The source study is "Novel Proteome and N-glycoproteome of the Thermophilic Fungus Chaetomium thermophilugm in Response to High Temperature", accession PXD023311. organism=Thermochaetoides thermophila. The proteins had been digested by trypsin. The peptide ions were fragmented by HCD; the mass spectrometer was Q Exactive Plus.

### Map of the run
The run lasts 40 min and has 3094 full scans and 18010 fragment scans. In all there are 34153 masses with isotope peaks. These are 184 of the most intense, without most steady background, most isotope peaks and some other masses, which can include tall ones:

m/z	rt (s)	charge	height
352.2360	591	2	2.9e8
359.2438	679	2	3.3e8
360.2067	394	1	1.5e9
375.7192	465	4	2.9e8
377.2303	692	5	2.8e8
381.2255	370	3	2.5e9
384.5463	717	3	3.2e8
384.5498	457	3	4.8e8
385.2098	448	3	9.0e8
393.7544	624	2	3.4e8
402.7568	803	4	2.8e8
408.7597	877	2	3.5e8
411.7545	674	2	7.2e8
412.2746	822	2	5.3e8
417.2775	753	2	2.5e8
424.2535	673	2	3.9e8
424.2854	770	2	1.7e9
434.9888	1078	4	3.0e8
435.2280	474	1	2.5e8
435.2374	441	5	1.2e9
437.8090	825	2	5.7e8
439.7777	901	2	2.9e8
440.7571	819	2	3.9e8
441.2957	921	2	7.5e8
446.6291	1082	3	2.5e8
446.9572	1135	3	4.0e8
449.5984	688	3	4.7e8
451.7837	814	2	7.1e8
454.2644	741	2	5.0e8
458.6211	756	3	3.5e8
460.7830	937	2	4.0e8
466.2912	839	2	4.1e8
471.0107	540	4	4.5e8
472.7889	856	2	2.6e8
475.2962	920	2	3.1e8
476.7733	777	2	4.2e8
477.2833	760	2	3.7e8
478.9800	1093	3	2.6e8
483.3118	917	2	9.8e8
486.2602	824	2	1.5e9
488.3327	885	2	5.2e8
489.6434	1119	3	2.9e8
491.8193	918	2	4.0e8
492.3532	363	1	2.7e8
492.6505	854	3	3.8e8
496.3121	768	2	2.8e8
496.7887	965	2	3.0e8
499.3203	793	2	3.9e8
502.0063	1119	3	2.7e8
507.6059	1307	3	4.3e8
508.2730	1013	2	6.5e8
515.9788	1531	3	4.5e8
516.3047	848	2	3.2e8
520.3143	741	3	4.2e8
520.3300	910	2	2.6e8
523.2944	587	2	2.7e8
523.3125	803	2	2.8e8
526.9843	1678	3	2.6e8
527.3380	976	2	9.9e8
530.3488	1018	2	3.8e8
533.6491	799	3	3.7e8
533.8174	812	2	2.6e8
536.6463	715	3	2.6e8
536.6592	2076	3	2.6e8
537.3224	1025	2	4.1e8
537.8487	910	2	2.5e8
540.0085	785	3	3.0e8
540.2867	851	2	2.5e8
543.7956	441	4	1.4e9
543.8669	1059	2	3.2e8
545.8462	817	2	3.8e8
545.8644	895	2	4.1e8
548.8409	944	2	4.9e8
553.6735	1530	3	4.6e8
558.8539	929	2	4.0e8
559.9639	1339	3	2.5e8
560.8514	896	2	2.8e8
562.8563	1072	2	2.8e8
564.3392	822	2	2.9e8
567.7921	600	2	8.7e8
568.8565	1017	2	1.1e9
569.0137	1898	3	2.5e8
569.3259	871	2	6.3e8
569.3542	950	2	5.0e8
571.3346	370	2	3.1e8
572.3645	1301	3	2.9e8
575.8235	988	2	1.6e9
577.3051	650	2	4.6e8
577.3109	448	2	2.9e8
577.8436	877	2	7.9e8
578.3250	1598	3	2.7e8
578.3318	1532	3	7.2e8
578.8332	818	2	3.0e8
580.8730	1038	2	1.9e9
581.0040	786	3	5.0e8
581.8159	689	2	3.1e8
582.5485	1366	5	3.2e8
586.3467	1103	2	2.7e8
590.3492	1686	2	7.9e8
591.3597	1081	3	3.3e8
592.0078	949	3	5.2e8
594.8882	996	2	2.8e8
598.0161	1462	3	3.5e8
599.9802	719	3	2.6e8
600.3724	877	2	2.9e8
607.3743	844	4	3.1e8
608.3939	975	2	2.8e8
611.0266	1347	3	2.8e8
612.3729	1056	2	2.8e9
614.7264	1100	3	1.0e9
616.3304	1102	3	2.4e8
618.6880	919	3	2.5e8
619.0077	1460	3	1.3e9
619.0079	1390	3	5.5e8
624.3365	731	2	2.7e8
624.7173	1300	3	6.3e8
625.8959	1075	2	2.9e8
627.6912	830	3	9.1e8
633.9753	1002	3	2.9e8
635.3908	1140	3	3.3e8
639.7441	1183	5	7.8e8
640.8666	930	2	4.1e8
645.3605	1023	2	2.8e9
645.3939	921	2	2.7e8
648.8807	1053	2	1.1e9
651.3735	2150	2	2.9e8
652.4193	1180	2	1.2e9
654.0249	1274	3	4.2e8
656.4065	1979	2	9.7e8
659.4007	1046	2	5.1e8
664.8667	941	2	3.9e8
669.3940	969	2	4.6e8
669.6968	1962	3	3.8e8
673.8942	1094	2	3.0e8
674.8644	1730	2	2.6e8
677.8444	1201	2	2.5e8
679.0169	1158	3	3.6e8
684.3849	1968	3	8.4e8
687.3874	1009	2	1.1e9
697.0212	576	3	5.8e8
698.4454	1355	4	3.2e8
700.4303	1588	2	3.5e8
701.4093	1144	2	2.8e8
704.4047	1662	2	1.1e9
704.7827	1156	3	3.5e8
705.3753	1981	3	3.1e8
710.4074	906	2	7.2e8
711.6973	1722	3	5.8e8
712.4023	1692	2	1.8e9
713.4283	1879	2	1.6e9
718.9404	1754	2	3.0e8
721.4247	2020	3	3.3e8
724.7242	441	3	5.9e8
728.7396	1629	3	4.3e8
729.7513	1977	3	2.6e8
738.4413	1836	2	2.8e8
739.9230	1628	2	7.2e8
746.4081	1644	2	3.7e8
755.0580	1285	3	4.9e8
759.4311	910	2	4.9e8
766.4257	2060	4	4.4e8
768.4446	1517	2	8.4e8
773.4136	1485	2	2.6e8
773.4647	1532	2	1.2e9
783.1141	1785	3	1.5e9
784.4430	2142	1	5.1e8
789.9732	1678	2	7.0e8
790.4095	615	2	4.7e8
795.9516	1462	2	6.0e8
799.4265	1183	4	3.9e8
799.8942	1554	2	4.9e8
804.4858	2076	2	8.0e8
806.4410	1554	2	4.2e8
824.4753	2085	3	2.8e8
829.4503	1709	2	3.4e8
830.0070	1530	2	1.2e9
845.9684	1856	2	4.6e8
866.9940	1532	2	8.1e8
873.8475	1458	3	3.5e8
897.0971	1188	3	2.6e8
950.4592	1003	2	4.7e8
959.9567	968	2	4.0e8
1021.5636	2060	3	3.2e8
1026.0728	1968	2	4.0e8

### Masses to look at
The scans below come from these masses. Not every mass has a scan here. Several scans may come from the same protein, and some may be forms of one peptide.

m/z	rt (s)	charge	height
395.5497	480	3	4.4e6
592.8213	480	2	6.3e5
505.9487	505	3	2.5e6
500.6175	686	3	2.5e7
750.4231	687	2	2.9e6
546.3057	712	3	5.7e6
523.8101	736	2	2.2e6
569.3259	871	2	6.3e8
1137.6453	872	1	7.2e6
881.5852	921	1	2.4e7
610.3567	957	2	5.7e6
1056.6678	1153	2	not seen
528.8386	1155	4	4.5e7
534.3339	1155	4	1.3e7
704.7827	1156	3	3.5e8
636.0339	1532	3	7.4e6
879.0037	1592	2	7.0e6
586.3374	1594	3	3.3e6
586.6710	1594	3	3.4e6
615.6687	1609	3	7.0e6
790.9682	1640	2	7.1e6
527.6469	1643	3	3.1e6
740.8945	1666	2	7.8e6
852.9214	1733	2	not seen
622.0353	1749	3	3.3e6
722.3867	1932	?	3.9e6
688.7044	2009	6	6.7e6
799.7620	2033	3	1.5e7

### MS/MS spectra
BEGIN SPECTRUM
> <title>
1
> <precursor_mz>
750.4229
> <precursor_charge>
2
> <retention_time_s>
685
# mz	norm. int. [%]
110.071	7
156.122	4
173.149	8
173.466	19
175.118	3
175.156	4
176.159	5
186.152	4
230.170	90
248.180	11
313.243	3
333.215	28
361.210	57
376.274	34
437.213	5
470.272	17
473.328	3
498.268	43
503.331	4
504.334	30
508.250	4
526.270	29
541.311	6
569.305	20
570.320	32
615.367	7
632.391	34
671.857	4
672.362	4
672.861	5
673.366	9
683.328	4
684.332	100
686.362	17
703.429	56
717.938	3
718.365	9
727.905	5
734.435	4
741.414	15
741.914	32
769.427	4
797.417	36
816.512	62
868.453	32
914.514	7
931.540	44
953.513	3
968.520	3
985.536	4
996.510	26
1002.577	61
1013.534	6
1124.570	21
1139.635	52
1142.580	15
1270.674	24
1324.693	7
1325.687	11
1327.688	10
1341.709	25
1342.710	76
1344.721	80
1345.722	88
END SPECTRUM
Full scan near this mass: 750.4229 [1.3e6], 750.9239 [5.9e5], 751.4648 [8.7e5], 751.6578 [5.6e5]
Putative peptide: (tmt)-MHADIAQQK(tmt) (confidence 99%)
From: MICOS complex subunit (CTHT_0053080, G0SDV0, Chaetomium thermophilum)
Peak labels:
684.332	b4
230.170	cleaved tag
816.512	y5
1002.577	y7
361.210	b1
703.429	y4
1139.635	y8
931.540	y6
498.268	b2
797.417	b5
376.274	y1
632.391	y3
868.453	b6
741.914	p-NH3 2+
570.320	y8 2+
504.334	y2
333.215	a1
996.510	b7
1124.570	b8
569.305	b3
470.272	a2
741.414	p-H2O 2+
110.071	imm H
615.367	y3-NH3
914.514	y6-NH3
541.311	a3
437.213	int. HADI
968.520	a7

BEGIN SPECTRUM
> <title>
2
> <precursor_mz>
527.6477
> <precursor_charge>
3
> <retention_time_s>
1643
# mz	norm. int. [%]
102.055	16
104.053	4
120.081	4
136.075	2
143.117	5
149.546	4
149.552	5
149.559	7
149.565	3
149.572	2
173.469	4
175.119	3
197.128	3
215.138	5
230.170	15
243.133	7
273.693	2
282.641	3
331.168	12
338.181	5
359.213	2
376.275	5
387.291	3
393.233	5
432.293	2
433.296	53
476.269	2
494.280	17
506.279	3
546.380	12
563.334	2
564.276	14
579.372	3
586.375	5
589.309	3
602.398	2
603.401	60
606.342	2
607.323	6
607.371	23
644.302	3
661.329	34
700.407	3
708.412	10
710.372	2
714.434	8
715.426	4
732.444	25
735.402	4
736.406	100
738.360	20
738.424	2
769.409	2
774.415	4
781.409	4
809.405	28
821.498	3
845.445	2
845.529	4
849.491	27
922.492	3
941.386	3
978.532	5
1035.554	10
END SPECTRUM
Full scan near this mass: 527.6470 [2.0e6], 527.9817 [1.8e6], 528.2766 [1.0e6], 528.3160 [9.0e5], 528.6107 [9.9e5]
Putative peptide: unidentified

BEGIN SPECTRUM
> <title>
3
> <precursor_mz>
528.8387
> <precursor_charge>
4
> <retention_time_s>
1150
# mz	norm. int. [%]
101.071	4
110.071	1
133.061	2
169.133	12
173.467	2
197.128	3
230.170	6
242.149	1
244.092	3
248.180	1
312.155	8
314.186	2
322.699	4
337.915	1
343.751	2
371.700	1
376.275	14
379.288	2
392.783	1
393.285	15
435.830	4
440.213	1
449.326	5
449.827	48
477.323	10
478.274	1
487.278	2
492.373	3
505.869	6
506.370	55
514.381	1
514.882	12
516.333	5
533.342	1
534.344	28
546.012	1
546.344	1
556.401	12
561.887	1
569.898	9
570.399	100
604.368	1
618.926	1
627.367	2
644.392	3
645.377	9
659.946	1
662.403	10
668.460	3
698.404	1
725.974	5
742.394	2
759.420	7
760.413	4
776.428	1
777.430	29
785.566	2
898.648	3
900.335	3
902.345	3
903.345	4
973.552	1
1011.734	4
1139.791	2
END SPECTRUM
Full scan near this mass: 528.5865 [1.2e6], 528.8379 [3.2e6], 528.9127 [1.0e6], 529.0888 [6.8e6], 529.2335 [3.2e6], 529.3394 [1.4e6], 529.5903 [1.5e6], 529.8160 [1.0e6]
Putative peptide: (tmt)-K(tmt)VVIIQPVDQGTK(tmt) (confidence 99%)
From: 60S ribosomal protein L27 (CTHT_0002720, G0RZE9, Chaetomium thermophilum)
Peak labels:
570.399	b6 2+
506.370	b5 2+
449.827	b4 2+
777.430	y5
534.344	y3
393.285	b3 2+
376.275	y1
169.133	int. PV-CO
662.403	y4
477.323	y2
645.377	y4-NH3
312.155	int. PVD
759.420	y5-H2O
230.170	cleaved tag
725.974	b9 2+
516.333	y3-H2O
1011.734	b5
101.071	imm Q
322.699	y4-H2O 2+
898.648	b4
644.392	y4-H2O
197.128	int. PV
668.460	b8 2+
244.092	int. DQ
1139.791	b6
487.278	y7 2+
785.566	b3
343.751	b2 2+
242.149	int. IQ
440.213	int. QPVD
478.274	y7-H2O 2+
973.552	y7
561.887	b6-NH3 2+
618.926	b7 2+
659.946	b8-NH3 2+

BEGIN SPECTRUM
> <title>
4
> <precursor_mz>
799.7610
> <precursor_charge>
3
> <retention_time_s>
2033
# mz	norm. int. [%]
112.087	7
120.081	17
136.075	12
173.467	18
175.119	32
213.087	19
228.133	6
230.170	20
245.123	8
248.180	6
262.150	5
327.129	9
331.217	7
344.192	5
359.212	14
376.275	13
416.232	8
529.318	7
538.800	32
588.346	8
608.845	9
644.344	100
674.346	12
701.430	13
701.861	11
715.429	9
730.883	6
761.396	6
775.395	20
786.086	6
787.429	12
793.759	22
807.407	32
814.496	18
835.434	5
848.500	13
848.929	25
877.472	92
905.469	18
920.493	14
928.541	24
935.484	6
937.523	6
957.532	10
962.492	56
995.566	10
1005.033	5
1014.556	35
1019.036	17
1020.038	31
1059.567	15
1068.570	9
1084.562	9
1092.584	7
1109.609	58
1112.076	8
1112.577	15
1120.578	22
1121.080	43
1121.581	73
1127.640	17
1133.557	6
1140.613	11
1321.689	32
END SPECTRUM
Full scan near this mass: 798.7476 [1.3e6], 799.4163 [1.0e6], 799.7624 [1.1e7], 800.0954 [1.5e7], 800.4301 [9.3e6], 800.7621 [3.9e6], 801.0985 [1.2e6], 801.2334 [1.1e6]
Putative peptide: (tmt)-EGLDYLRPDNFFLNIVSR (confidence 99%)
From: Ubiquitin carboxyl-terminal hydrolase-like protein (CTHT_0026420, G0S6J3, Chaetomium thermophilum)
Peak labels:
644.344	b4
877.472	y14 2+
1109.609	y9
962.492	b14 2+
538.800	b7 2+
175.119	y1
807.407	b5
1321.689	y11
1020.038	y17 2+
848.929	b12 2+
793.759	p-H2O 3+
230.170	cleaved tag
775.395	b11 2+
213.087	int. PD
905.469	b13 2+
1019.036	b15 2+
120.081	imm F
1059.567	b7-NH3
1112.577	b17 2+ M+1
920.493	b6
359.212	b1
701.430	y6
848.500	y7
787.429	y13-NH3 2+
136.075	imm Y
701.861	b10 2+
995.566	y8
327.129	int. PDN
1068.570	b16 2+
588.346	y5
245.123	y2-NH3
1112.076	b17 2+
416.232	b2
529.318	b3
331.217	a1
1092.584	y9-NH3
112.087	imm R-NH3
730.883	y12-NH3 2+
228.133	int. LN
344.192	y3-NH3
262.150	y2

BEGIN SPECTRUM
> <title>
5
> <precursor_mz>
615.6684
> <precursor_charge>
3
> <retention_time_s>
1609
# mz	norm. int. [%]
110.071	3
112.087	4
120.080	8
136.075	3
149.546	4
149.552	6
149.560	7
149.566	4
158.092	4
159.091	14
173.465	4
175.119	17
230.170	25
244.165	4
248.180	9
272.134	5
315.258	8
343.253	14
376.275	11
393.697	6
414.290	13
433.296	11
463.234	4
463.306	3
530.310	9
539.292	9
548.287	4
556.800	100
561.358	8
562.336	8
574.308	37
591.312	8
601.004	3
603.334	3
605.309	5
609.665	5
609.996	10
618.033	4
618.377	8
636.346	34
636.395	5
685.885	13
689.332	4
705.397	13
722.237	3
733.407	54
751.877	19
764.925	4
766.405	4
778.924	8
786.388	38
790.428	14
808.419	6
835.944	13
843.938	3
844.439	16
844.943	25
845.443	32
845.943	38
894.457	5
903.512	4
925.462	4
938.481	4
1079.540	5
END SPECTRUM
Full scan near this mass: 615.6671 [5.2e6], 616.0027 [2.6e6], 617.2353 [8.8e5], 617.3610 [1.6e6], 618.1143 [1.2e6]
Putative peptide: (tmt)-IAFGN(deam)GLRPDVWNR (confidence 99%)
From: Very long-chain fatty acid transport protein (CTHT_0047700, G0SAT4, Chaetomium thermophilum)
Peak labels:
556.800	y9 2+
733.407	b5
786.388	y6
574.308	y4
636.346	b10 2+
230.170	cleaved tag
751.877	y13 2+
175.119	y1
790.428	b6
159.091	imm W
343.253	b1
685.885	b11 2+
835.944	b13 2+
414.290	b2
609.996	p-NH3 3+
530.310	b8 2+
618.377	b4
315.258	a1
778.924	b12 2+
561.358	b3
120.080	imm F
393.697	y6 2+
272.134	y2-NH3
609.665	p-H2O 3+
605.309	y10-H2O 2+
112.087	imm R-NH3
903.512	b7
689.332	y5
925.462	y7-NH3
158.092	y1-NH3
463.234	y7-NH3 2+
548.287	y9-NH3 2+

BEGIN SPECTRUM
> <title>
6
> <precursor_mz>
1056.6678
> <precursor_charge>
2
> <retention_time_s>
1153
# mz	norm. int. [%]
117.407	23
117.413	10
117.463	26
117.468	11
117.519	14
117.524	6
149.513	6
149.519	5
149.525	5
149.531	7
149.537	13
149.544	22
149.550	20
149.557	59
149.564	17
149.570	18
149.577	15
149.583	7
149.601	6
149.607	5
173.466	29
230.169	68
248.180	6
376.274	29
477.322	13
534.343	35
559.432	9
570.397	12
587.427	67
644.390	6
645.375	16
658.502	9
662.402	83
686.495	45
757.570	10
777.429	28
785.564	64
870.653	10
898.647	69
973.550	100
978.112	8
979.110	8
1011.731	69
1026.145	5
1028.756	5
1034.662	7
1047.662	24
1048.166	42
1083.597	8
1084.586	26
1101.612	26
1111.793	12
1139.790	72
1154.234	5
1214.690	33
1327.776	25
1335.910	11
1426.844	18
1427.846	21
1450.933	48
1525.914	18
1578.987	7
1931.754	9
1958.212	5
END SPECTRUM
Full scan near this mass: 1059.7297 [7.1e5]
The same neutral mass as scan 3, at another charge and at about the same time. Shared peaks include scan 3's b6, b6 2+, y1, y2, y3, y4, y5 and y7.
Putative peptide: (tmt)-K(tmt)VVIIQPVDQGTK(tmt) (confidence 99%)
From: 60S ribosomal protein L27 (CTHT_0002720, G0RZE9, Chaetomium thermophilum)
Peak labels:
973.550	y7
662.402	y4
1139.790	b6
1011.731	b5
898.647	b4
230.169	cleaved tag
587.427	b1
785.564	b3
1450.933	b9
686.495	b2
1048.166	p-NH3 2+
534.343	y3
1214.690	y9
376.274	y1
777.429	y5
1084.586	y8-NH3
1101.612	y8
1327.776	y10
1047.662	p-H2O 2+
1427.846	y11 M+1
1426.844	y11
1525.914	y12
645.375	y4-NH3
477.322	y2
1111.793	a6
570.397	b6 2+
1335.910	b8
757.570	a3
870.653	a4
658.502	a2
559.432	a1
1083.597	y8-H2O
1578.987	b10
644.390	y4-H2O

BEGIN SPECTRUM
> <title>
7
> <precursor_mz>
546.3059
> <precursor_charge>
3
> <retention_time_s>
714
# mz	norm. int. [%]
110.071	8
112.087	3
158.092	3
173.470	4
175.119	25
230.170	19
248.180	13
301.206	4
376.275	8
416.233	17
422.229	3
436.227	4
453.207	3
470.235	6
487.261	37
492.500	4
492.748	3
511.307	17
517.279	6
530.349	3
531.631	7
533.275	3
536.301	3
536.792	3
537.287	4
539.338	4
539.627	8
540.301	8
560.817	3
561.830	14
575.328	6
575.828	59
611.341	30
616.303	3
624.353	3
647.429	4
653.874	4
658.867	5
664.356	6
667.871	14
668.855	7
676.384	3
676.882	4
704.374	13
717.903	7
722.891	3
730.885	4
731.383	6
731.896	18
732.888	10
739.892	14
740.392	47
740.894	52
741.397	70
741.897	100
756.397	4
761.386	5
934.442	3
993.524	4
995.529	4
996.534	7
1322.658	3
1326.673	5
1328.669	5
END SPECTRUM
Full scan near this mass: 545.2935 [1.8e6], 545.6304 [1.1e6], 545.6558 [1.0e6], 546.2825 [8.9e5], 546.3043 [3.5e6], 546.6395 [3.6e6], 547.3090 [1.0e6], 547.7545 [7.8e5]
Putative peptide: (tmt)-ADTFK(tmt)EPSQR (confidence 99%)
From: 60S ribosomal protein L27 (CTHT_0002720, G0RZE9, Chaetomium thermophilum)
Peak labels:
575.828	b6 2+
487.261	y4
611.341	y8 2+
175.119	y1
230.170	cleaved tag
731.896	b9 2+
416.233	b2
511.307	b5 2+
667.871	b8 2+
540.301	p-H2O 3+
668.855	y9 2+
517.279	b3
470.235	y4-NH3
658.867	b8-H2O 2+
301.206	b1
624.353	b7 2+
616.303	y5
722.891	b9-H2O 2+
560.817	y7 2+
158.092	y1-NH3
112.087	imm R-NH3

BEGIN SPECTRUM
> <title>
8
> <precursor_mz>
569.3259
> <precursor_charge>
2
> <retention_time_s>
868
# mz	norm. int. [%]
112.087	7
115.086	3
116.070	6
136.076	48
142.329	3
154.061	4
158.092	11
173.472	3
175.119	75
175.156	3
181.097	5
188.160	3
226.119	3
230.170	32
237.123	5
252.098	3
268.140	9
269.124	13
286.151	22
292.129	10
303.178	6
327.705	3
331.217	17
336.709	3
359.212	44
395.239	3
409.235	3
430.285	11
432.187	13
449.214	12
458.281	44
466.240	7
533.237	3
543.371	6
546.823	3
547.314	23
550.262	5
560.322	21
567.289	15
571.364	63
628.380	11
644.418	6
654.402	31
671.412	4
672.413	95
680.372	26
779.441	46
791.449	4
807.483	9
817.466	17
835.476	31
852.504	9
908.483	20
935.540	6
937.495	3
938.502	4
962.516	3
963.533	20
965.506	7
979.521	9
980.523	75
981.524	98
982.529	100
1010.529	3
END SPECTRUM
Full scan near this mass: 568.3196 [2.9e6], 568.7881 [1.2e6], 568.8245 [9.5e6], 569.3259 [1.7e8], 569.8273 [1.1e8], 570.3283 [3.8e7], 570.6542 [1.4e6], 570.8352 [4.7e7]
Putative peptide: (tmt)-EVLTYQR (confidence 99%)
From: Uncharacterized protein (CTHT_0064040, G0SEK2, Chaetomium thermophilum)
Peak labels:
672.413	b4
175.119	y1
571.364	b3
136.076	imm Y
779.441	y6
458.281	b2
359.212	b1
230.170	cleaved tag
654.402	b4-H2O
835.476	b5
680.372	y5
286.151	y2-NH3
560.322	p-H2O 2+
963.533	b6
817.466	b5-H2O
331.217	a1
567.289	y4
449.214	y3-NH3
430.285	a2
158.092	y1-NH3
292.129	int. YQ
807.483	a5
112.087	imm R-NH3
466.240	y3
644.418	a4
543.371	a3
935.540	a6
303.178	y2
550.262	y4-NH3

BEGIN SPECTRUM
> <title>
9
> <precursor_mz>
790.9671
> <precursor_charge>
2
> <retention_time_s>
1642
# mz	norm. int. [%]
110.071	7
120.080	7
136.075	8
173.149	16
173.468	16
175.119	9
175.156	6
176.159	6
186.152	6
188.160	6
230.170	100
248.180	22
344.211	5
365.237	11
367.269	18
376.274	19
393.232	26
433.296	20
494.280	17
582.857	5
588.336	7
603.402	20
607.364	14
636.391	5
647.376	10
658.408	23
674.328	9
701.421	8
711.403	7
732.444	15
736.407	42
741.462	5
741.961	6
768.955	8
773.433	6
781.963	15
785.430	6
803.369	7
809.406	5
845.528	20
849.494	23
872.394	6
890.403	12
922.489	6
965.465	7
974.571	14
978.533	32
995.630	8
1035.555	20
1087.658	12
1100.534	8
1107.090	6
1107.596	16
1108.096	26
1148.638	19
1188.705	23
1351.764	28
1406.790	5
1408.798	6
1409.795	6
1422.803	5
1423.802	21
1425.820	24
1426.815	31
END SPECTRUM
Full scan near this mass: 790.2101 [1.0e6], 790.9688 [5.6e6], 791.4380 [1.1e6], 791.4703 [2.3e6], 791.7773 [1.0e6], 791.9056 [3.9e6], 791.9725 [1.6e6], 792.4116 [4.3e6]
Putative peptide: unknown

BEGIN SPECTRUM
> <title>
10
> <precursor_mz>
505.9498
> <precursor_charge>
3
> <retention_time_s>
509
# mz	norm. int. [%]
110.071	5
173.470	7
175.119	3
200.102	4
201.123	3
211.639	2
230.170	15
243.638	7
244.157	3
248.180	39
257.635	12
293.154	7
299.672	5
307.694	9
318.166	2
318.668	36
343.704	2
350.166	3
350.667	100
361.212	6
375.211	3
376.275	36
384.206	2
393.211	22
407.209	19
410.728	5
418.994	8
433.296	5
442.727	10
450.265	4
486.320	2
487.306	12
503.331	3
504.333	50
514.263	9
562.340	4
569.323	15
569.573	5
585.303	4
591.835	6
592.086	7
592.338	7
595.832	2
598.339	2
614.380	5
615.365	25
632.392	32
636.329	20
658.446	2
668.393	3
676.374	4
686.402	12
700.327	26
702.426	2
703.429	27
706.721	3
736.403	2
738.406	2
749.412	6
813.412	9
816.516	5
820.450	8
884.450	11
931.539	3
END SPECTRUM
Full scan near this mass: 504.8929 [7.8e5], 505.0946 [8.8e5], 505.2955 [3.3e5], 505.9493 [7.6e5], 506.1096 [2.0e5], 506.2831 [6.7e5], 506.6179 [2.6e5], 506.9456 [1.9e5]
Relative to scan 1, this peptide measures about 16.00 Da heavier. The peaks in common include that scan's y1, y2, y3, y4, y5 and y6. Shifted by that mass: scan 1's b2 to 514.263, b3 to 585.303, b4 to 700.327, b5 to 813.412, b6 to 884.450.
Putative peptide: (tmt)-M(ox)HADIAQQK(tmt) (confidence 98%)
From: MICOS complex subunit (CTHT_0053080, G0SDV0, Chaetomium thermophilum)
Peak labels:
350.667	b4 2+
504.333	y2
376.275	y1
632.392	y3
703.429	y4
700.327	b4
615.365	y3-NH3
636.329	b4-CH4SO
407.209	b5 2+
230.170	cleaved tag
686.402	y4-NH3
257.635	b2 2+
487.306	y2-NH3
884.450	b6
442.727	b6 2+
514.263	b2
813.412	b5
820.450	b6-CH4SO
293.154	b3 2+
749.412	b5-CH4SO
110.071	imm H
614.380	y3-H2O
816.516	y5
450.265	b2-CH4SO
585.303	b3
200.102	int. AQ
931.539	y6
244.157	y2-NH3 2+
343.704	y4-NH3 2+
486.320	y2-H2O

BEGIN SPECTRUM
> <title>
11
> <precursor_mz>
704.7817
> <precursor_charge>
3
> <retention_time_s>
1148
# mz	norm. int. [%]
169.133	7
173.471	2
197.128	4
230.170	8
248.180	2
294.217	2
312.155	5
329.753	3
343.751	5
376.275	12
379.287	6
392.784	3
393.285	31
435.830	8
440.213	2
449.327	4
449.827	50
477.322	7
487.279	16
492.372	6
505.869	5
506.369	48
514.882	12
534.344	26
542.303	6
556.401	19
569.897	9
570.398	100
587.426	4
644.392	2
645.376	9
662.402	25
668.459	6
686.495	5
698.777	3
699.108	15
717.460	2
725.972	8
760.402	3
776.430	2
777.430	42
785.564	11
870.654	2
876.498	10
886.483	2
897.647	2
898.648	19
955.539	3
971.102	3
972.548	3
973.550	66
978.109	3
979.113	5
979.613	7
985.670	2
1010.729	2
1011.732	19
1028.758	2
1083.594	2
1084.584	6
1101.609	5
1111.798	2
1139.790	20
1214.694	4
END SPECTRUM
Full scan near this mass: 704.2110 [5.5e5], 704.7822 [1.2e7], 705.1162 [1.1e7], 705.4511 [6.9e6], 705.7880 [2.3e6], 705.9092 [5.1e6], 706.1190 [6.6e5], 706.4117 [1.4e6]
Same neutral mass as scan 6, in a different charge state and at about the same time. The peaks in common include scan 6's y1, y2, y3, y4, y5, y7, y8 and y9.
Putative peptide: (tmt)-K(tmt)VVIIQPVDQGTK(tmt) (confidence 99%)
From: 60S ribosomal protein L27 (CTHT_0002720, G0RZE9, Chaetomium thermophilum)
Peak labels:
570.398	b6 2+
973.550	y7
449.827	b4 2+
506.369	b5 2+
777.430	y5
393.285	b3 2+
534.344	y3
662.402	y4
1139.790	b6
898.648	b4
1011.732	b5
487.279	y7 2+
699.108	p-NH3 3+
376.275	y1
785.564	b3
876.498	y6
645.376	y4-NH3
725.972	b9 2+
230.170	cleaved tag
477.322	y2
169.133	int. PV-CO
542.303	y8-H2O 2+
1084.584	y8-NH3
668.459	b8 2+
343.751	b2 2+
686.495	b2
312.155	int. PVD
1101.609	y8
197.128	int. PV
1214.694	y9
587.426	b1
955.539	y7-H2O
698.777	p-H2O 3+
760.402	y5-NH3
440.213	int. QPVD
644.392	y4-H2O
1111.798	a6
870.654	a4
717.460	b9-NH3 2+
1083.594	y8-H2O
294.217	b1 2+

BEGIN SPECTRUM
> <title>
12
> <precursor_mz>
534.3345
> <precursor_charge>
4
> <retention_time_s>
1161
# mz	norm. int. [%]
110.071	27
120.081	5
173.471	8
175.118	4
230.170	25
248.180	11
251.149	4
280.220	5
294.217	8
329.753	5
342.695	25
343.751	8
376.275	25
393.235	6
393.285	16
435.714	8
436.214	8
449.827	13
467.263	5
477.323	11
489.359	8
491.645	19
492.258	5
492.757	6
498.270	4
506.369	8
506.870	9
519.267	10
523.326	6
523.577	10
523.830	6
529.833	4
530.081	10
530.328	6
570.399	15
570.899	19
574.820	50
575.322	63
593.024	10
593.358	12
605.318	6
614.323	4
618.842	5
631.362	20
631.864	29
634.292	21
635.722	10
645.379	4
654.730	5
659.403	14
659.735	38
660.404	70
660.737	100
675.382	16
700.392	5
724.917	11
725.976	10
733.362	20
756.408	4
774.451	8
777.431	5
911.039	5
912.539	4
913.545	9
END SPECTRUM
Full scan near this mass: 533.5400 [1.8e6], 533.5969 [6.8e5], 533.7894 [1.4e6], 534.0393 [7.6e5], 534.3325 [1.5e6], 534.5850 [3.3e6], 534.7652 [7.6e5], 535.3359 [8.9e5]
Putative peptide: unassigned

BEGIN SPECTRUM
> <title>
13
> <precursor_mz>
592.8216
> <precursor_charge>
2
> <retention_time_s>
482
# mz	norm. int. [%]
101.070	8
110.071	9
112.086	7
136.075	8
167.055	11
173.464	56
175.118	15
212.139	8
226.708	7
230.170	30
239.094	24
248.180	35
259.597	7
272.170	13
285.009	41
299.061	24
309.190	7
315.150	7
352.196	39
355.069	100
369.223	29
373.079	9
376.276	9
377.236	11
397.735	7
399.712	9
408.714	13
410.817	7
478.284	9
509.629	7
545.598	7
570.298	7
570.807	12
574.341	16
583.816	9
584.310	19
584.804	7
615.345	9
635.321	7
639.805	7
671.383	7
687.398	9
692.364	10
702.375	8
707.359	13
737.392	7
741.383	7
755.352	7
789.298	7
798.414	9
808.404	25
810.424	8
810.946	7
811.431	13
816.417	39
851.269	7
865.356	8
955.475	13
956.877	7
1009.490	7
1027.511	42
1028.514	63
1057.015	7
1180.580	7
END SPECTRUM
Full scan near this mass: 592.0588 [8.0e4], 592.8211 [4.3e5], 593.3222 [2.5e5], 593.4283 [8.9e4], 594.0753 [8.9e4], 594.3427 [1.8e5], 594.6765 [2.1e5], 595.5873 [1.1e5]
Putative peptide: (tmt)-FTHSNPPR (confidence 99%)
From: Uncharacterized protein (CTHT_0064040, G0SEK2, Chaetomium thermophilum)
Peak labels:
816.417	b5
352.196	y3-NH3
230.170	cleaved tag
369.223	y3
808.404	y7
584.310	p-NH3 2+
175.118	y1
272.170	y2
707.359	y6
408.714	b5 2+
377.236	b1
399.712	b5-H2O 2+
615.345	b3
478.284	b2
583.816	p-H2O 2+
798.414	b5-H2O
110.071	imm H
702.375	b4
570.298	y5
112.086	imm R-NH3

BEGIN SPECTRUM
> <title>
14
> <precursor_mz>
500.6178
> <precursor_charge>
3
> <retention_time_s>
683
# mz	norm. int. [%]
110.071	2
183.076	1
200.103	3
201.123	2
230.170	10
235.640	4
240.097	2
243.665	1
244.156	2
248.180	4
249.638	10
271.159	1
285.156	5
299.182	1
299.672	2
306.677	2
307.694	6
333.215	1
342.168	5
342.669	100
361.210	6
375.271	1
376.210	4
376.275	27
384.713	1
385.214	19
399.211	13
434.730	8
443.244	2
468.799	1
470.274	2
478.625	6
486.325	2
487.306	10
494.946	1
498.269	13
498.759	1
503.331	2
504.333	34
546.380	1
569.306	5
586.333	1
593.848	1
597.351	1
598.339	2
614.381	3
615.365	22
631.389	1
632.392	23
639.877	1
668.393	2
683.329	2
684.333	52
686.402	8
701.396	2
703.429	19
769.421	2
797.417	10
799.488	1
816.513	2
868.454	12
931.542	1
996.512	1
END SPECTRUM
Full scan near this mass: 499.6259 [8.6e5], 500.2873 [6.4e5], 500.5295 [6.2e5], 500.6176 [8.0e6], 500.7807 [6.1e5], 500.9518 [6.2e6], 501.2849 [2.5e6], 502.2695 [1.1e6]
The same neutral mass as scan 1, at another charge and at about the same time. Shared peaks include scan 1's b6, b7, y1, y2, y3, y4, y5 and y6.
Putative peptide: (tmt)-MHADIAQQK(tmt) (confidence 99%)
From: MICOS complex subunit (CTHT_0053080, G0SDV0, Chaetomium thermophilum)
Peak labels:
342.669	b4 2+
684.333	b4
504.333	y2
376.275	y1
632.392	y3
615.365	y3-NH3
703.429	y4
498.269	b2
399.211	b5 2+
868.454	b6
487.306	y2-NH3
249.638	b2 2+
230.170	cleaved tag
797.417	b5
686.402	y4-NH3
434.730	b6 2+
361.210	b1
285.156	b3 2+
569.306	b3
614.381	y3-H2O
200.103	int. AQ
110.071	imm H
486.325	y2-H2O
769.421	a5
470.274	a2
816.513	y5
244.156	y2-NH3 2+
996.512	b7
498.759	b7 2+
333.215	a1
931.542	y6
799.488	y5-NH3
494.946	p-NH3 3+

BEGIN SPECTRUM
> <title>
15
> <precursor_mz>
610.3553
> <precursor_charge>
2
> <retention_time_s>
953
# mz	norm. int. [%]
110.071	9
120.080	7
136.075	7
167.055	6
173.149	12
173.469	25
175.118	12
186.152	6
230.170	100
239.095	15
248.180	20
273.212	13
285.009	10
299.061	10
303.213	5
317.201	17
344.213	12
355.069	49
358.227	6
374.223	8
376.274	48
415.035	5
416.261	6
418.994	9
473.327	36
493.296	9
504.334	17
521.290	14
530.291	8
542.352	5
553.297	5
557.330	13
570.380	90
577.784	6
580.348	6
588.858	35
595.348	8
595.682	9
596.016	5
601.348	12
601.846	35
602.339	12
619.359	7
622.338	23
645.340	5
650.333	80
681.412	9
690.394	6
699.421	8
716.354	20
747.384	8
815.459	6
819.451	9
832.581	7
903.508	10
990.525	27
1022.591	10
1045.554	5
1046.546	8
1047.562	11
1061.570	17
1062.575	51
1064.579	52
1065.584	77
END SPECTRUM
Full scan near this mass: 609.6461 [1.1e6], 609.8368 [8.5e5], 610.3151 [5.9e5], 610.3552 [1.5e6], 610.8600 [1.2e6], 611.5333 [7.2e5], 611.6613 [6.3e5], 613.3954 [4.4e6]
Putative peptide: (tmt)-SGFEPPK(tmt) (confidence 99%)
From: C2H2-type domain-containing protein (CTHT_0031440, G0S4L6, Chaetomium thermophilum)
Peak labels:
230.170	cleaved tag
570.380	y3
650.333	b4
376.274	y1
473.327	y2
601.846	p-NH3 2+
622.338	a4
317.201	b1
521.290	b3
601.348	p-H2O 2+
903.508	y6
493.296	a3
681.412	y4-H2O
747.384	b5
374.223	b2
699.421	y4
120.080	imm F

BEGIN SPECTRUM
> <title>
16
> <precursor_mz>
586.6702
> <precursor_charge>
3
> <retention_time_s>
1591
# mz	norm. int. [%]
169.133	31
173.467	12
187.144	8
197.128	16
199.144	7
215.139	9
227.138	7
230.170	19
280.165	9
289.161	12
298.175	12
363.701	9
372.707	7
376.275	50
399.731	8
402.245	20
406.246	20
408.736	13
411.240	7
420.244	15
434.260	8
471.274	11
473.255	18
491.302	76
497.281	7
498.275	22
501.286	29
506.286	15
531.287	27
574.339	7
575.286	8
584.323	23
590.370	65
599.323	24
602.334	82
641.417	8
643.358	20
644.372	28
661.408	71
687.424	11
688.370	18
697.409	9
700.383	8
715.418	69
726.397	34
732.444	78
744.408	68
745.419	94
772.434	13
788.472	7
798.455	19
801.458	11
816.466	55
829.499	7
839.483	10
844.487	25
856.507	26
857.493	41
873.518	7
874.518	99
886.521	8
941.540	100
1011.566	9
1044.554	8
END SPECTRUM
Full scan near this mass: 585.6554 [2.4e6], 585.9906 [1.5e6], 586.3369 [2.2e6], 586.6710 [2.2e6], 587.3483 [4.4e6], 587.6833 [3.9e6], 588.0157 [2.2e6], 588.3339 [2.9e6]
Putative peptide: (tmt)-AAETLTPVTLELGGR isolated at M+1 (confidence 99%)
From: Aldehyde dehydrogenase (CTHT_0045070, G0S999, Chaetomium thermophilum)
Peak labels:
941.540	y9
745.419	y7
602.334	b4
715.418	b5
816.466	b6
501.286	b3
644.372	y6
531.287	y5
844.487	y8
584.323	b4-H2O
402.245	y4
230.170	cleaved tag
798.455	b6-H2O
298.175	int. TPV
289.161	y3
687.424	a5
471.274	y9 2+
280.165	int. TPV-H2O
697.409	b5-H2O
788.472	a6
574.339	a4

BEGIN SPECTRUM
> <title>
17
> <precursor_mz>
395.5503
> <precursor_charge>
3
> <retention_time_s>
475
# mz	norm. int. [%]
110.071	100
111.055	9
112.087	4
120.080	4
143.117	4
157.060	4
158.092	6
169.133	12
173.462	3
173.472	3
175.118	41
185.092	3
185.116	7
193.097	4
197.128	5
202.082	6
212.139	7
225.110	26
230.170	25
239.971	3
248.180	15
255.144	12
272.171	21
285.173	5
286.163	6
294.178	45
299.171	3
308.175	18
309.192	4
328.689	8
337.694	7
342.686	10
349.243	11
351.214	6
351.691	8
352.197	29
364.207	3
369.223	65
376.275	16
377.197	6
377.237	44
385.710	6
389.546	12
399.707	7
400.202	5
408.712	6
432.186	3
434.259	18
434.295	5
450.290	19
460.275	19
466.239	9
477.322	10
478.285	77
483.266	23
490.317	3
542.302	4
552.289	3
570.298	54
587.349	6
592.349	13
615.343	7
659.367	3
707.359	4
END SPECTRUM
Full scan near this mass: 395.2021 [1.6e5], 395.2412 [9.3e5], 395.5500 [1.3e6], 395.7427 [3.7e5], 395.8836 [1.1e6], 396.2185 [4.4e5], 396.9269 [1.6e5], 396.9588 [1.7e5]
The same neutral mass as scan 13, at another charge and at about the same time. Recurring here: scan 13's b2, b3, b5 2+, y1, y2, y3, y5 and y6.
Putative peptide: (tmt)-FTHSNPPR (confidence 99%)
From: Uncharacterized protein (CTHT_0064040, G0SEK2, Chaetomium thermophilum)
Peak labels:
110.071	imm H
478.285	b2
369.223	y3
570.298	y5
377.237	b1
175.118	y1
352.197	y3-NH3
230.170	cleaved tag
483.266	y4
272.171	y2
460.275	b2-H2O
450.290	a2
308.175	b3 2+
255.144	y2-NH3
389.546	p-H2O 3+
349.243	a1
342.686	b4-H2O 2+
466.239	y4-NH3
351.691	b4 2+
399.707	b5-H2O 2+
615.343	b3
185.116	y3 2+
202.082	int. SN
351.214	y3-H2O
158.092	y1-NH3
587.349	a3
408.712	b5 2+
400.202	b5-NH3 2+
112.087	imm R-NH3
707.359	y6
120.080	imm F
552.289	y5-H2O
299.171	b3-H2O 2+

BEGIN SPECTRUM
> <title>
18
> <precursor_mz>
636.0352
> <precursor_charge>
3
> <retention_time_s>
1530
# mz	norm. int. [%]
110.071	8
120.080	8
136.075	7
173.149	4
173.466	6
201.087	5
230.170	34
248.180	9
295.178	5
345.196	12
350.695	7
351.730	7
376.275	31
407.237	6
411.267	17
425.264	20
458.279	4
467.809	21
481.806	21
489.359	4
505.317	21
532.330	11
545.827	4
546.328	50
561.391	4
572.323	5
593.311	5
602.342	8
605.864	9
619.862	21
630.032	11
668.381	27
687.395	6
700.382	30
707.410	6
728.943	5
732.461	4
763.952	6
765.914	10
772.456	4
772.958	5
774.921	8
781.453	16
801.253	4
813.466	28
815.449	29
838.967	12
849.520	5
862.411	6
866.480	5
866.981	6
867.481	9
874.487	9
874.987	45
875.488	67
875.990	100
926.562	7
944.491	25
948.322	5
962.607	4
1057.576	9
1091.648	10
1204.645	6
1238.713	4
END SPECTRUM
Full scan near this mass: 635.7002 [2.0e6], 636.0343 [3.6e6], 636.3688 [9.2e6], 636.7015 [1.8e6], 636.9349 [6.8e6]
Putative peptide: (tmt)-DK(tmt)FIEFYEK(tmt) (confidence 99%)
From: Ubiquitin carboxyl-terminal hydrolase-like protein (CTHT_0026420, G0S6J3, Chaetomium thermophilum)
Peak labels:
546.328	b5 2+
230.170	cleaved tag
376.275	y1
815.449	y4
668.381	y3
944.491	y5
505.317	y2
619.862	b6 2+
481.806	b4 2+
425.264	b3 2+
781.453	y8 2+
345.196	b1
630.032	p-H2O 3+
765.914	b8 2+
1091.648	b5
1057.576	y6
120.080	imm F
351.730	b2 2+
136.075	imm Y
1204.645	y7
772.958	y8-H2O 2+ M+1
849.520	b3
1238.713	b6
772.456	y8-H2O 2+
962.607	b4

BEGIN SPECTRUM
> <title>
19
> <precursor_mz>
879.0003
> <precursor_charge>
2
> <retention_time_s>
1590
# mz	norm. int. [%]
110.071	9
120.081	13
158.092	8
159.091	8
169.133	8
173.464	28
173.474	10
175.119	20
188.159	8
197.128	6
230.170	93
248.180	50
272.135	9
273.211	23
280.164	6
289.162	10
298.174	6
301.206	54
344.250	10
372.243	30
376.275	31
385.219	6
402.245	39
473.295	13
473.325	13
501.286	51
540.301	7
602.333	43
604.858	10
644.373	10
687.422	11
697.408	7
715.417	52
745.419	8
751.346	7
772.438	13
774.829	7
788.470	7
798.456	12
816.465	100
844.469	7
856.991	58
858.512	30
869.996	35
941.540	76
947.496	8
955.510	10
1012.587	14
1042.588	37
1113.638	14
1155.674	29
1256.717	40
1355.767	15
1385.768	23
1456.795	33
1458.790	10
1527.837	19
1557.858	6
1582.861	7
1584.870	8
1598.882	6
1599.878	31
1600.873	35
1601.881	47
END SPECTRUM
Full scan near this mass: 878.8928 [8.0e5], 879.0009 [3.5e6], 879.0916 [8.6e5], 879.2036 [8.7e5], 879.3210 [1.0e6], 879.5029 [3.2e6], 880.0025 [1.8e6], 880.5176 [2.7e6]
Putative peptide: (tmt)-AAETLTPVTLELGGR (confidence 99%)
From: Aldehyde dehydrogenase (CTHT_0045070, G0S999, Chaetomium thermophilum)
Peak labels:
816.465	b6
230.170	cleaved tag
941.540	y9
301.206	b1
715.417	b5
501.286	b3
602.333	b4
1256.717	y12
402.245	y4
1042.588	y10
869.996	p-H2O 2+
1456.795	y14
372.243	b2
1155.674	y11
1385.768	y13
273.211	a1
175.119	y1
1355.767	b11
1012.587	b8
1113.638	b9
473.295	a3
798.456	b6-H2O
687.422	a5
289.162	y3
644.373	y6
344.250	a2
272.135	y3-NH3
745.419	y7
158.092	y1-NH3
169.133	int. PV-CO
697.408	b5-H2O
788.470	a6
540.301	int. PVTLE
280.164	int. TPV-H2O
197.128	int. PV
298.174	int. TPV
385.219	y4-NH3

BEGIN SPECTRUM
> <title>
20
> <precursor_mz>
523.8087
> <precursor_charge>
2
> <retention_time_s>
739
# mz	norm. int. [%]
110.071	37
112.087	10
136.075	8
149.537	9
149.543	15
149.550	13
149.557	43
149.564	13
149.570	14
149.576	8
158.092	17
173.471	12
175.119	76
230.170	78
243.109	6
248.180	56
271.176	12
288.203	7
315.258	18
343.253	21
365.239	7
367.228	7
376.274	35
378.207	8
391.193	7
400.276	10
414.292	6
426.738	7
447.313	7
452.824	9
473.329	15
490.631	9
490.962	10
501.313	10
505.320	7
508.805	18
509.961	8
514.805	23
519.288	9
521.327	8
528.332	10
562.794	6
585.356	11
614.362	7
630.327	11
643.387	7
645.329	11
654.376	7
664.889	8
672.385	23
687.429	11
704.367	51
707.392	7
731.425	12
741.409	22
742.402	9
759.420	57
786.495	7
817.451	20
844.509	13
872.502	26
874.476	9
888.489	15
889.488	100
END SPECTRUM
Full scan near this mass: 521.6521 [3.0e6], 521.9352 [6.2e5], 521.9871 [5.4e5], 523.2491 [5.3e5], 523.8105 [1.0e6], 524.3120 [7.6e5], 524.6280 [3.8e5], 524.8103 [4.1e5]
Putative peptide: (tmt)-LGQGSSLR (confidence 99%)
From: Ubiquitin carboxyl-terminal hydrolase-like protein (CTHT_0026420, G0S6J3, Chaetomium thermophilum)
Peak labels:
230.170	cleaved tag
175.119	y1
759.420	b6
704.367	y7
872.502	b7
514.805	p-H2O 2+
672.385	b5
741.409	b6-H2O
343.253	b1
315.258	a1
158.092	y1-NH3
844.509	a7
271.176	y2-NH3
731.425	a6
630.327	y6-NH3
585.356	b4
400.276	b2
528.332	b3
112.087	imm R-NH3
742.402	b6-NH3
519.288	y5
288.203	y2
654.376	b5-H2O
243.109	int. GQG

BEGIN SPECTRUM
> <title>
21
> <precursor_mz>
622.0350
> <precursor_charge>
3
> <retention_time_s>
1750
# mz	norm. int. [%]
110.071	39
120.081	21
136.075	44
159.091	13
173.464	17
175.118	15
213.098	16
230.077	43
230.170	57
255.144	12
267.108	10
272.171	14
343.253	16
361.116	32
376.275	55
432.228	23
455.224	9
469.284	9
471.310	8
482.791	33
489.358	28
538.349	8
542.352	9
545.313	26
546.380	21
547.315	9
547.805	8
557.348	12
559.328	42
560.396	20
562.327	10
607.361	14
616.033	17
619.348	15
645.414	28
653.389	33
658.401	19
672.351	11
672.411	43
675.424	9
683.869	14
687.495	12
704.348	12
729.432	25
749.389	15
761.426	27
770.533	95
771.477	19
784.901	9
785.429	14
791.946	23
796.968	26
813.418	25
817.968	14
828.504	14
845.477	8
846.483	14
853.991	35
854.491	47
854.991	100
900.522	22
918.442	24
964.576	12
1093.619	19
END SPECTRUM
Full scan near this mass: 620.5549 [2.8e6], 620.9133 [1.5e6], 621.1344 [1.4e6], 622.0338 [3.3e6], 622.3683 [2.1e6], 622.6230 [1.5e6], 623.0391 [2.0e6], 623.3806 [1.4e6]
Putative peptide: (tmt)-LTDLVESTFK(tmt)PR (confidence 99%)
From: Ubiquitin carboxyl-terminal hydrolase-like protein (CTHT_0026420, G0S6J3, Chaetomium thermophilum)
Peak labels:
230.170	cleaved tag
672.411	b4
559.328	b3
653.389	y9 2+
482.791	y6 2+
761.426	y11 2+
796.968	b10 2+
900.522	b6
120.081	imm F
1093.619	y7
771.477	b5
616.033	p-H2O 3+
343.253	b1
175.118	y1
272.171	y2
964.576	y6
255.144	y2-NH3
547.315	y7 2+

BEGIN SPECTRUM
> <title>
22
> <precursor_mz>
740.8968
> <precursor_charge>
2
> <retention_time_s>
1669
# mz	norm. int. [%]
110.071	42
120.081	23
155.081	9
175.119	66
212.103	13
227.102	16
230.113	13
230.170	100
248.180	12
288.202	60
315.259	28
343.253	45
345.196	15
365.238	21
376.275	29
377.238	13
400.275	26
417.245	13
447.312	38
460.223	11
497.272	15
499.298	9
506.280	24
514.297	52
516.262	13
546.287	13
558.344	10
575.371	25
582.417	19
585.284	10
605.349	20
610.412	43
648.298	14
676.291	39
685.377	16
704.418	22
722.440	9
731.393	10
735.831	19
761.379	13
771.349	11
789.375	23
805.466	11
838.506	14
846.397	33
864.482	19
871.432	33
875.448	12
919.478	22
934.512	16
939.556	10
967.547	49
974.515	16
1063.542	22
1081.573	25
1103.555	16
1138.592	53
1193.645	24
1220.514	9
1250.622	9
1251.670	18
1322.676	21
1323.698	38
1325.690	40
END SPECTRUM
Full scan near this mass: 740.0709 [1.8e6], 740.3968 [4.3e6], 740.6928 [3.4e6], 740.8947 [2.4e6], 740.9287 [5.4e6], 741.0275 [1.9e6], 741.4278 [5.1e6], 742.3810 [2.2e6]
Putative peptide: (tmt)-FEVVTEELER isolated at M+1 (confidence 99%)
From: Very long-chain fatty acid transport protein (CTHT_0047700, G0SAT4, Chaetomium thermophilum)
Peak labels:
230.170	cleaved tag
175.119	y1
506.280	b2
120.081	imm F
1063.542	b7
704.418	b4
605.349	b3
934.512	b6
974.515	y8
1103.555	y9
417.245	y3
546.287	y4
377.238	b1
875.448	y7
805.466	b5
731.393	p-H2O 2+

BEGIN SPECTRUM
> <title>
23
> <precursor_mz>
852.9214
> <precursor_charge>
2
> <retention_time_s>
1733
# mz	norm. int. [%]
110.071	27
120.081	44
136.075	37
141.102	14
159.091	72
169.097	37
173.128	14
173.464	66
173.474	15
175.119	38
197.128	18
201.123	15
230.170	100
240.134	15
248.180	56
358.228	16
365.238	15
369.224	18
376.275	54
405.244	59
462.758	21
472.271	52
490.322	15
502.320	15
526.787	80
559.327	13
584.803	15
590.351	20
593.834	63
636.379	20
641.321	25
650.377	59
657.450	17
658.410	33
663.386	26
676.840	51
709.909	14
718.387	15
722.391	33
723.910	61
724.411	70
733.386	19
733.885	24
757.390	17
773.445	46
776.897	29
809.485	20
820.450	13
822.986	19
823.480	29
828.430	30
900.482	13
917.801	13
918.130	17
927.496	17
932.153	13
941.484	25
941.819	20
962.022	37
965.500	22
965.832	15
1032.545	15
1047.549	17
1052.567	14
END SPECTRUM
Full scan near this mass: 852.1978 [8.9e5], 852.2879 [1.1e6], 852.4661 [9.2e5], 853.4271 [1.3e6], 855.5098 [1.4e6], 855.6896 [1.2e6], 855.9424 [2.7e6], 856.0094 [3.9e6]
Putative peptide: no reliable match

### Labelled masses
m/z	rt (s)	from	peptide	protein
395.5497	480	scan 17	(tmt)-FTHSNPPR	Uncharacterized protein (G0SEK2)
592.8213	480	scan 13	(tmt)-FTHSNPPR	Uncharacterized protein (G0SEK2)
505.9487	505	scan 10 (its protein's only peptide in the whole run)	(tmt)-M(ox)HADIAQQK(tmt)	MICOS complex subunit (G0SDV0) (rests on one peptide)
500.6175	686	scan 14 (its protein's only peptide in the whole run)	(tmt)-MHADIAQQK(tmt)	MICOS complex subunit (G0SDV0) (rests on one peptide)
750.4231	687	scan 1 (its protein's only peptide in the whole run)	(tmt)-MHADIAQQK(tmt)	MICOS complex subunit (G0SDV0) (rests on one peptide)
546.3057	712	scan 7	(tmt)-ADTFK(tmt)EPSQR	60S ribosomal protein L27 (G0RZE9)
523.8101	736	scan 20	(tmt)-LGQGSSLR	Ubiquitin carboxyl-terminal hydrolase-like protein (G0S6J3)
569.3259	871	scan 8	(tmt)-EVLTYQR	Uncharacterized protein (G0SEK2)
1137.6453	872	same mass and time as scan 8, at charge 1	(tmt)-EVLTYQR	Uncharacterized protein (G0SEK2)
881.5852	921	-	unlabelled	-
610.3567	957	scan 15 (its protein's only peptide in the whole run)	(tmt)-SGFEPPK(tmt)	C2H2-type domain-containing protein (G0S4L6) (rests on one peptide)
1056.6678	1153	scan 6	(tmt)-K(tmt)VVIIQPVDQGTK(tmt)	60S ribosomal protein L27 (G0RZE9)
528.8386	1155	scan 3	(tmt)-K(tmt)VVIIQPVDQGTK(tmt)	60S ribosomal protein L27 (G0RZE9)
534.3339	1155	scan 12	unlabelled	-
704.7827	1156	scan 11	(tmt)-K(tmt)VVIIQPVDQGTK(tmt)	60S ribosomal protein L27 (G0RZE9)
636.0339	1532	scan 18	(tmt)-DK(tmt)FIEFYEK(tmt)	Ubiquitin carboxyl-terminal hydrolase-like protein (G0S6J3)
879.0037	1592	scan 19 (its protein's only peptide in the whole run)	(tmt)-AAETLTPVTLELGGR	Aldehyde dehydrogenase (G0S999) (rests on one peptide)
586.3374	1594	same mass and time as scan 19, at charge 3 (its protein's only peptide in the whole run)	(tmt)-AAETLTPVTLELGGR	Aldehyde dehydrogenase (G0S999) (rests on one peptide)
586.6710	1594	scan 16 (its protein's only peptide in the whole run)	(tmt)-AAETLTPVTLELGGR isolated at M+1	Aldehyde dehydrogenase (G0S999) (rests on one peptide)
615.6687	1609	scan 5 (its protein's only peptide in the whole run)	(tmt)-IAFGN(deam)GLRPDVWNR	Very long-chain fatty acid transport protein (G0SAT4) (rests on one peptide)
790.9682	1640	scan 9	unlabelled	-
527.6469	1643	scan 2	unlabelled	-
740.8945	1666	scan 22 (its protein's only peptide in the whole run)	(tmt)-FEVVTEELER isolated at M+1	Very long-chain fatty acid transport protein (G0SAT4) (rests on one peptide)
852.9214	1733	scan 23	unlabelled	-
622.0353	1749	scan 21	(tmt)-LTDLVESTFK(tmt)PR	Ubiquitin carboxyl-terminal hydrolase-like protein (G0S6J3)
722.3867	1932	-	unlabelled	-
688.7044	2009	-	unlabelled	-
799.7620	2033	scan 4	(tmt)-EGLDYLRPDNFFLNIVSR	Ubiquitin carboxyl-terminal hydrolase-like protein (G0S6J3)

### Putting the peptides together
- Scans 3, 6, 7 and 11: 2 peptides of 60S ribosomal protein L27 (CTHT_0002720, G0RZE9, Chaetomium thermophilum). These scans cover residues 21-33 and 97-106 of its 135 residues.
- Scans 4, 18, 20 and 21: 4 peptides of Ubiquitin carboxyl-terminal hydrolase-like protein (CTHT_0026420, G0S6J3, Chaetomium thermophilum). These scans cover residues 228-236, 458-475, 740-751 and 2610-2617 of its 2887 residues.
- Scans 5 and 22: 2 peptides of Very long-chain fatty acid transport protein (CTHT_0047700, G0SAT4, Chaetomium thermophilum). These scans cover residues 179-188 and 335-348 of its 642 residues.
- Scans 8, 13 and 17: 2 peptides of Uncharacterized protein (CTHT_0064040, G0SEK2, Chaetomium thermophilum). These scans cover residues 37-51 of its 223 residues.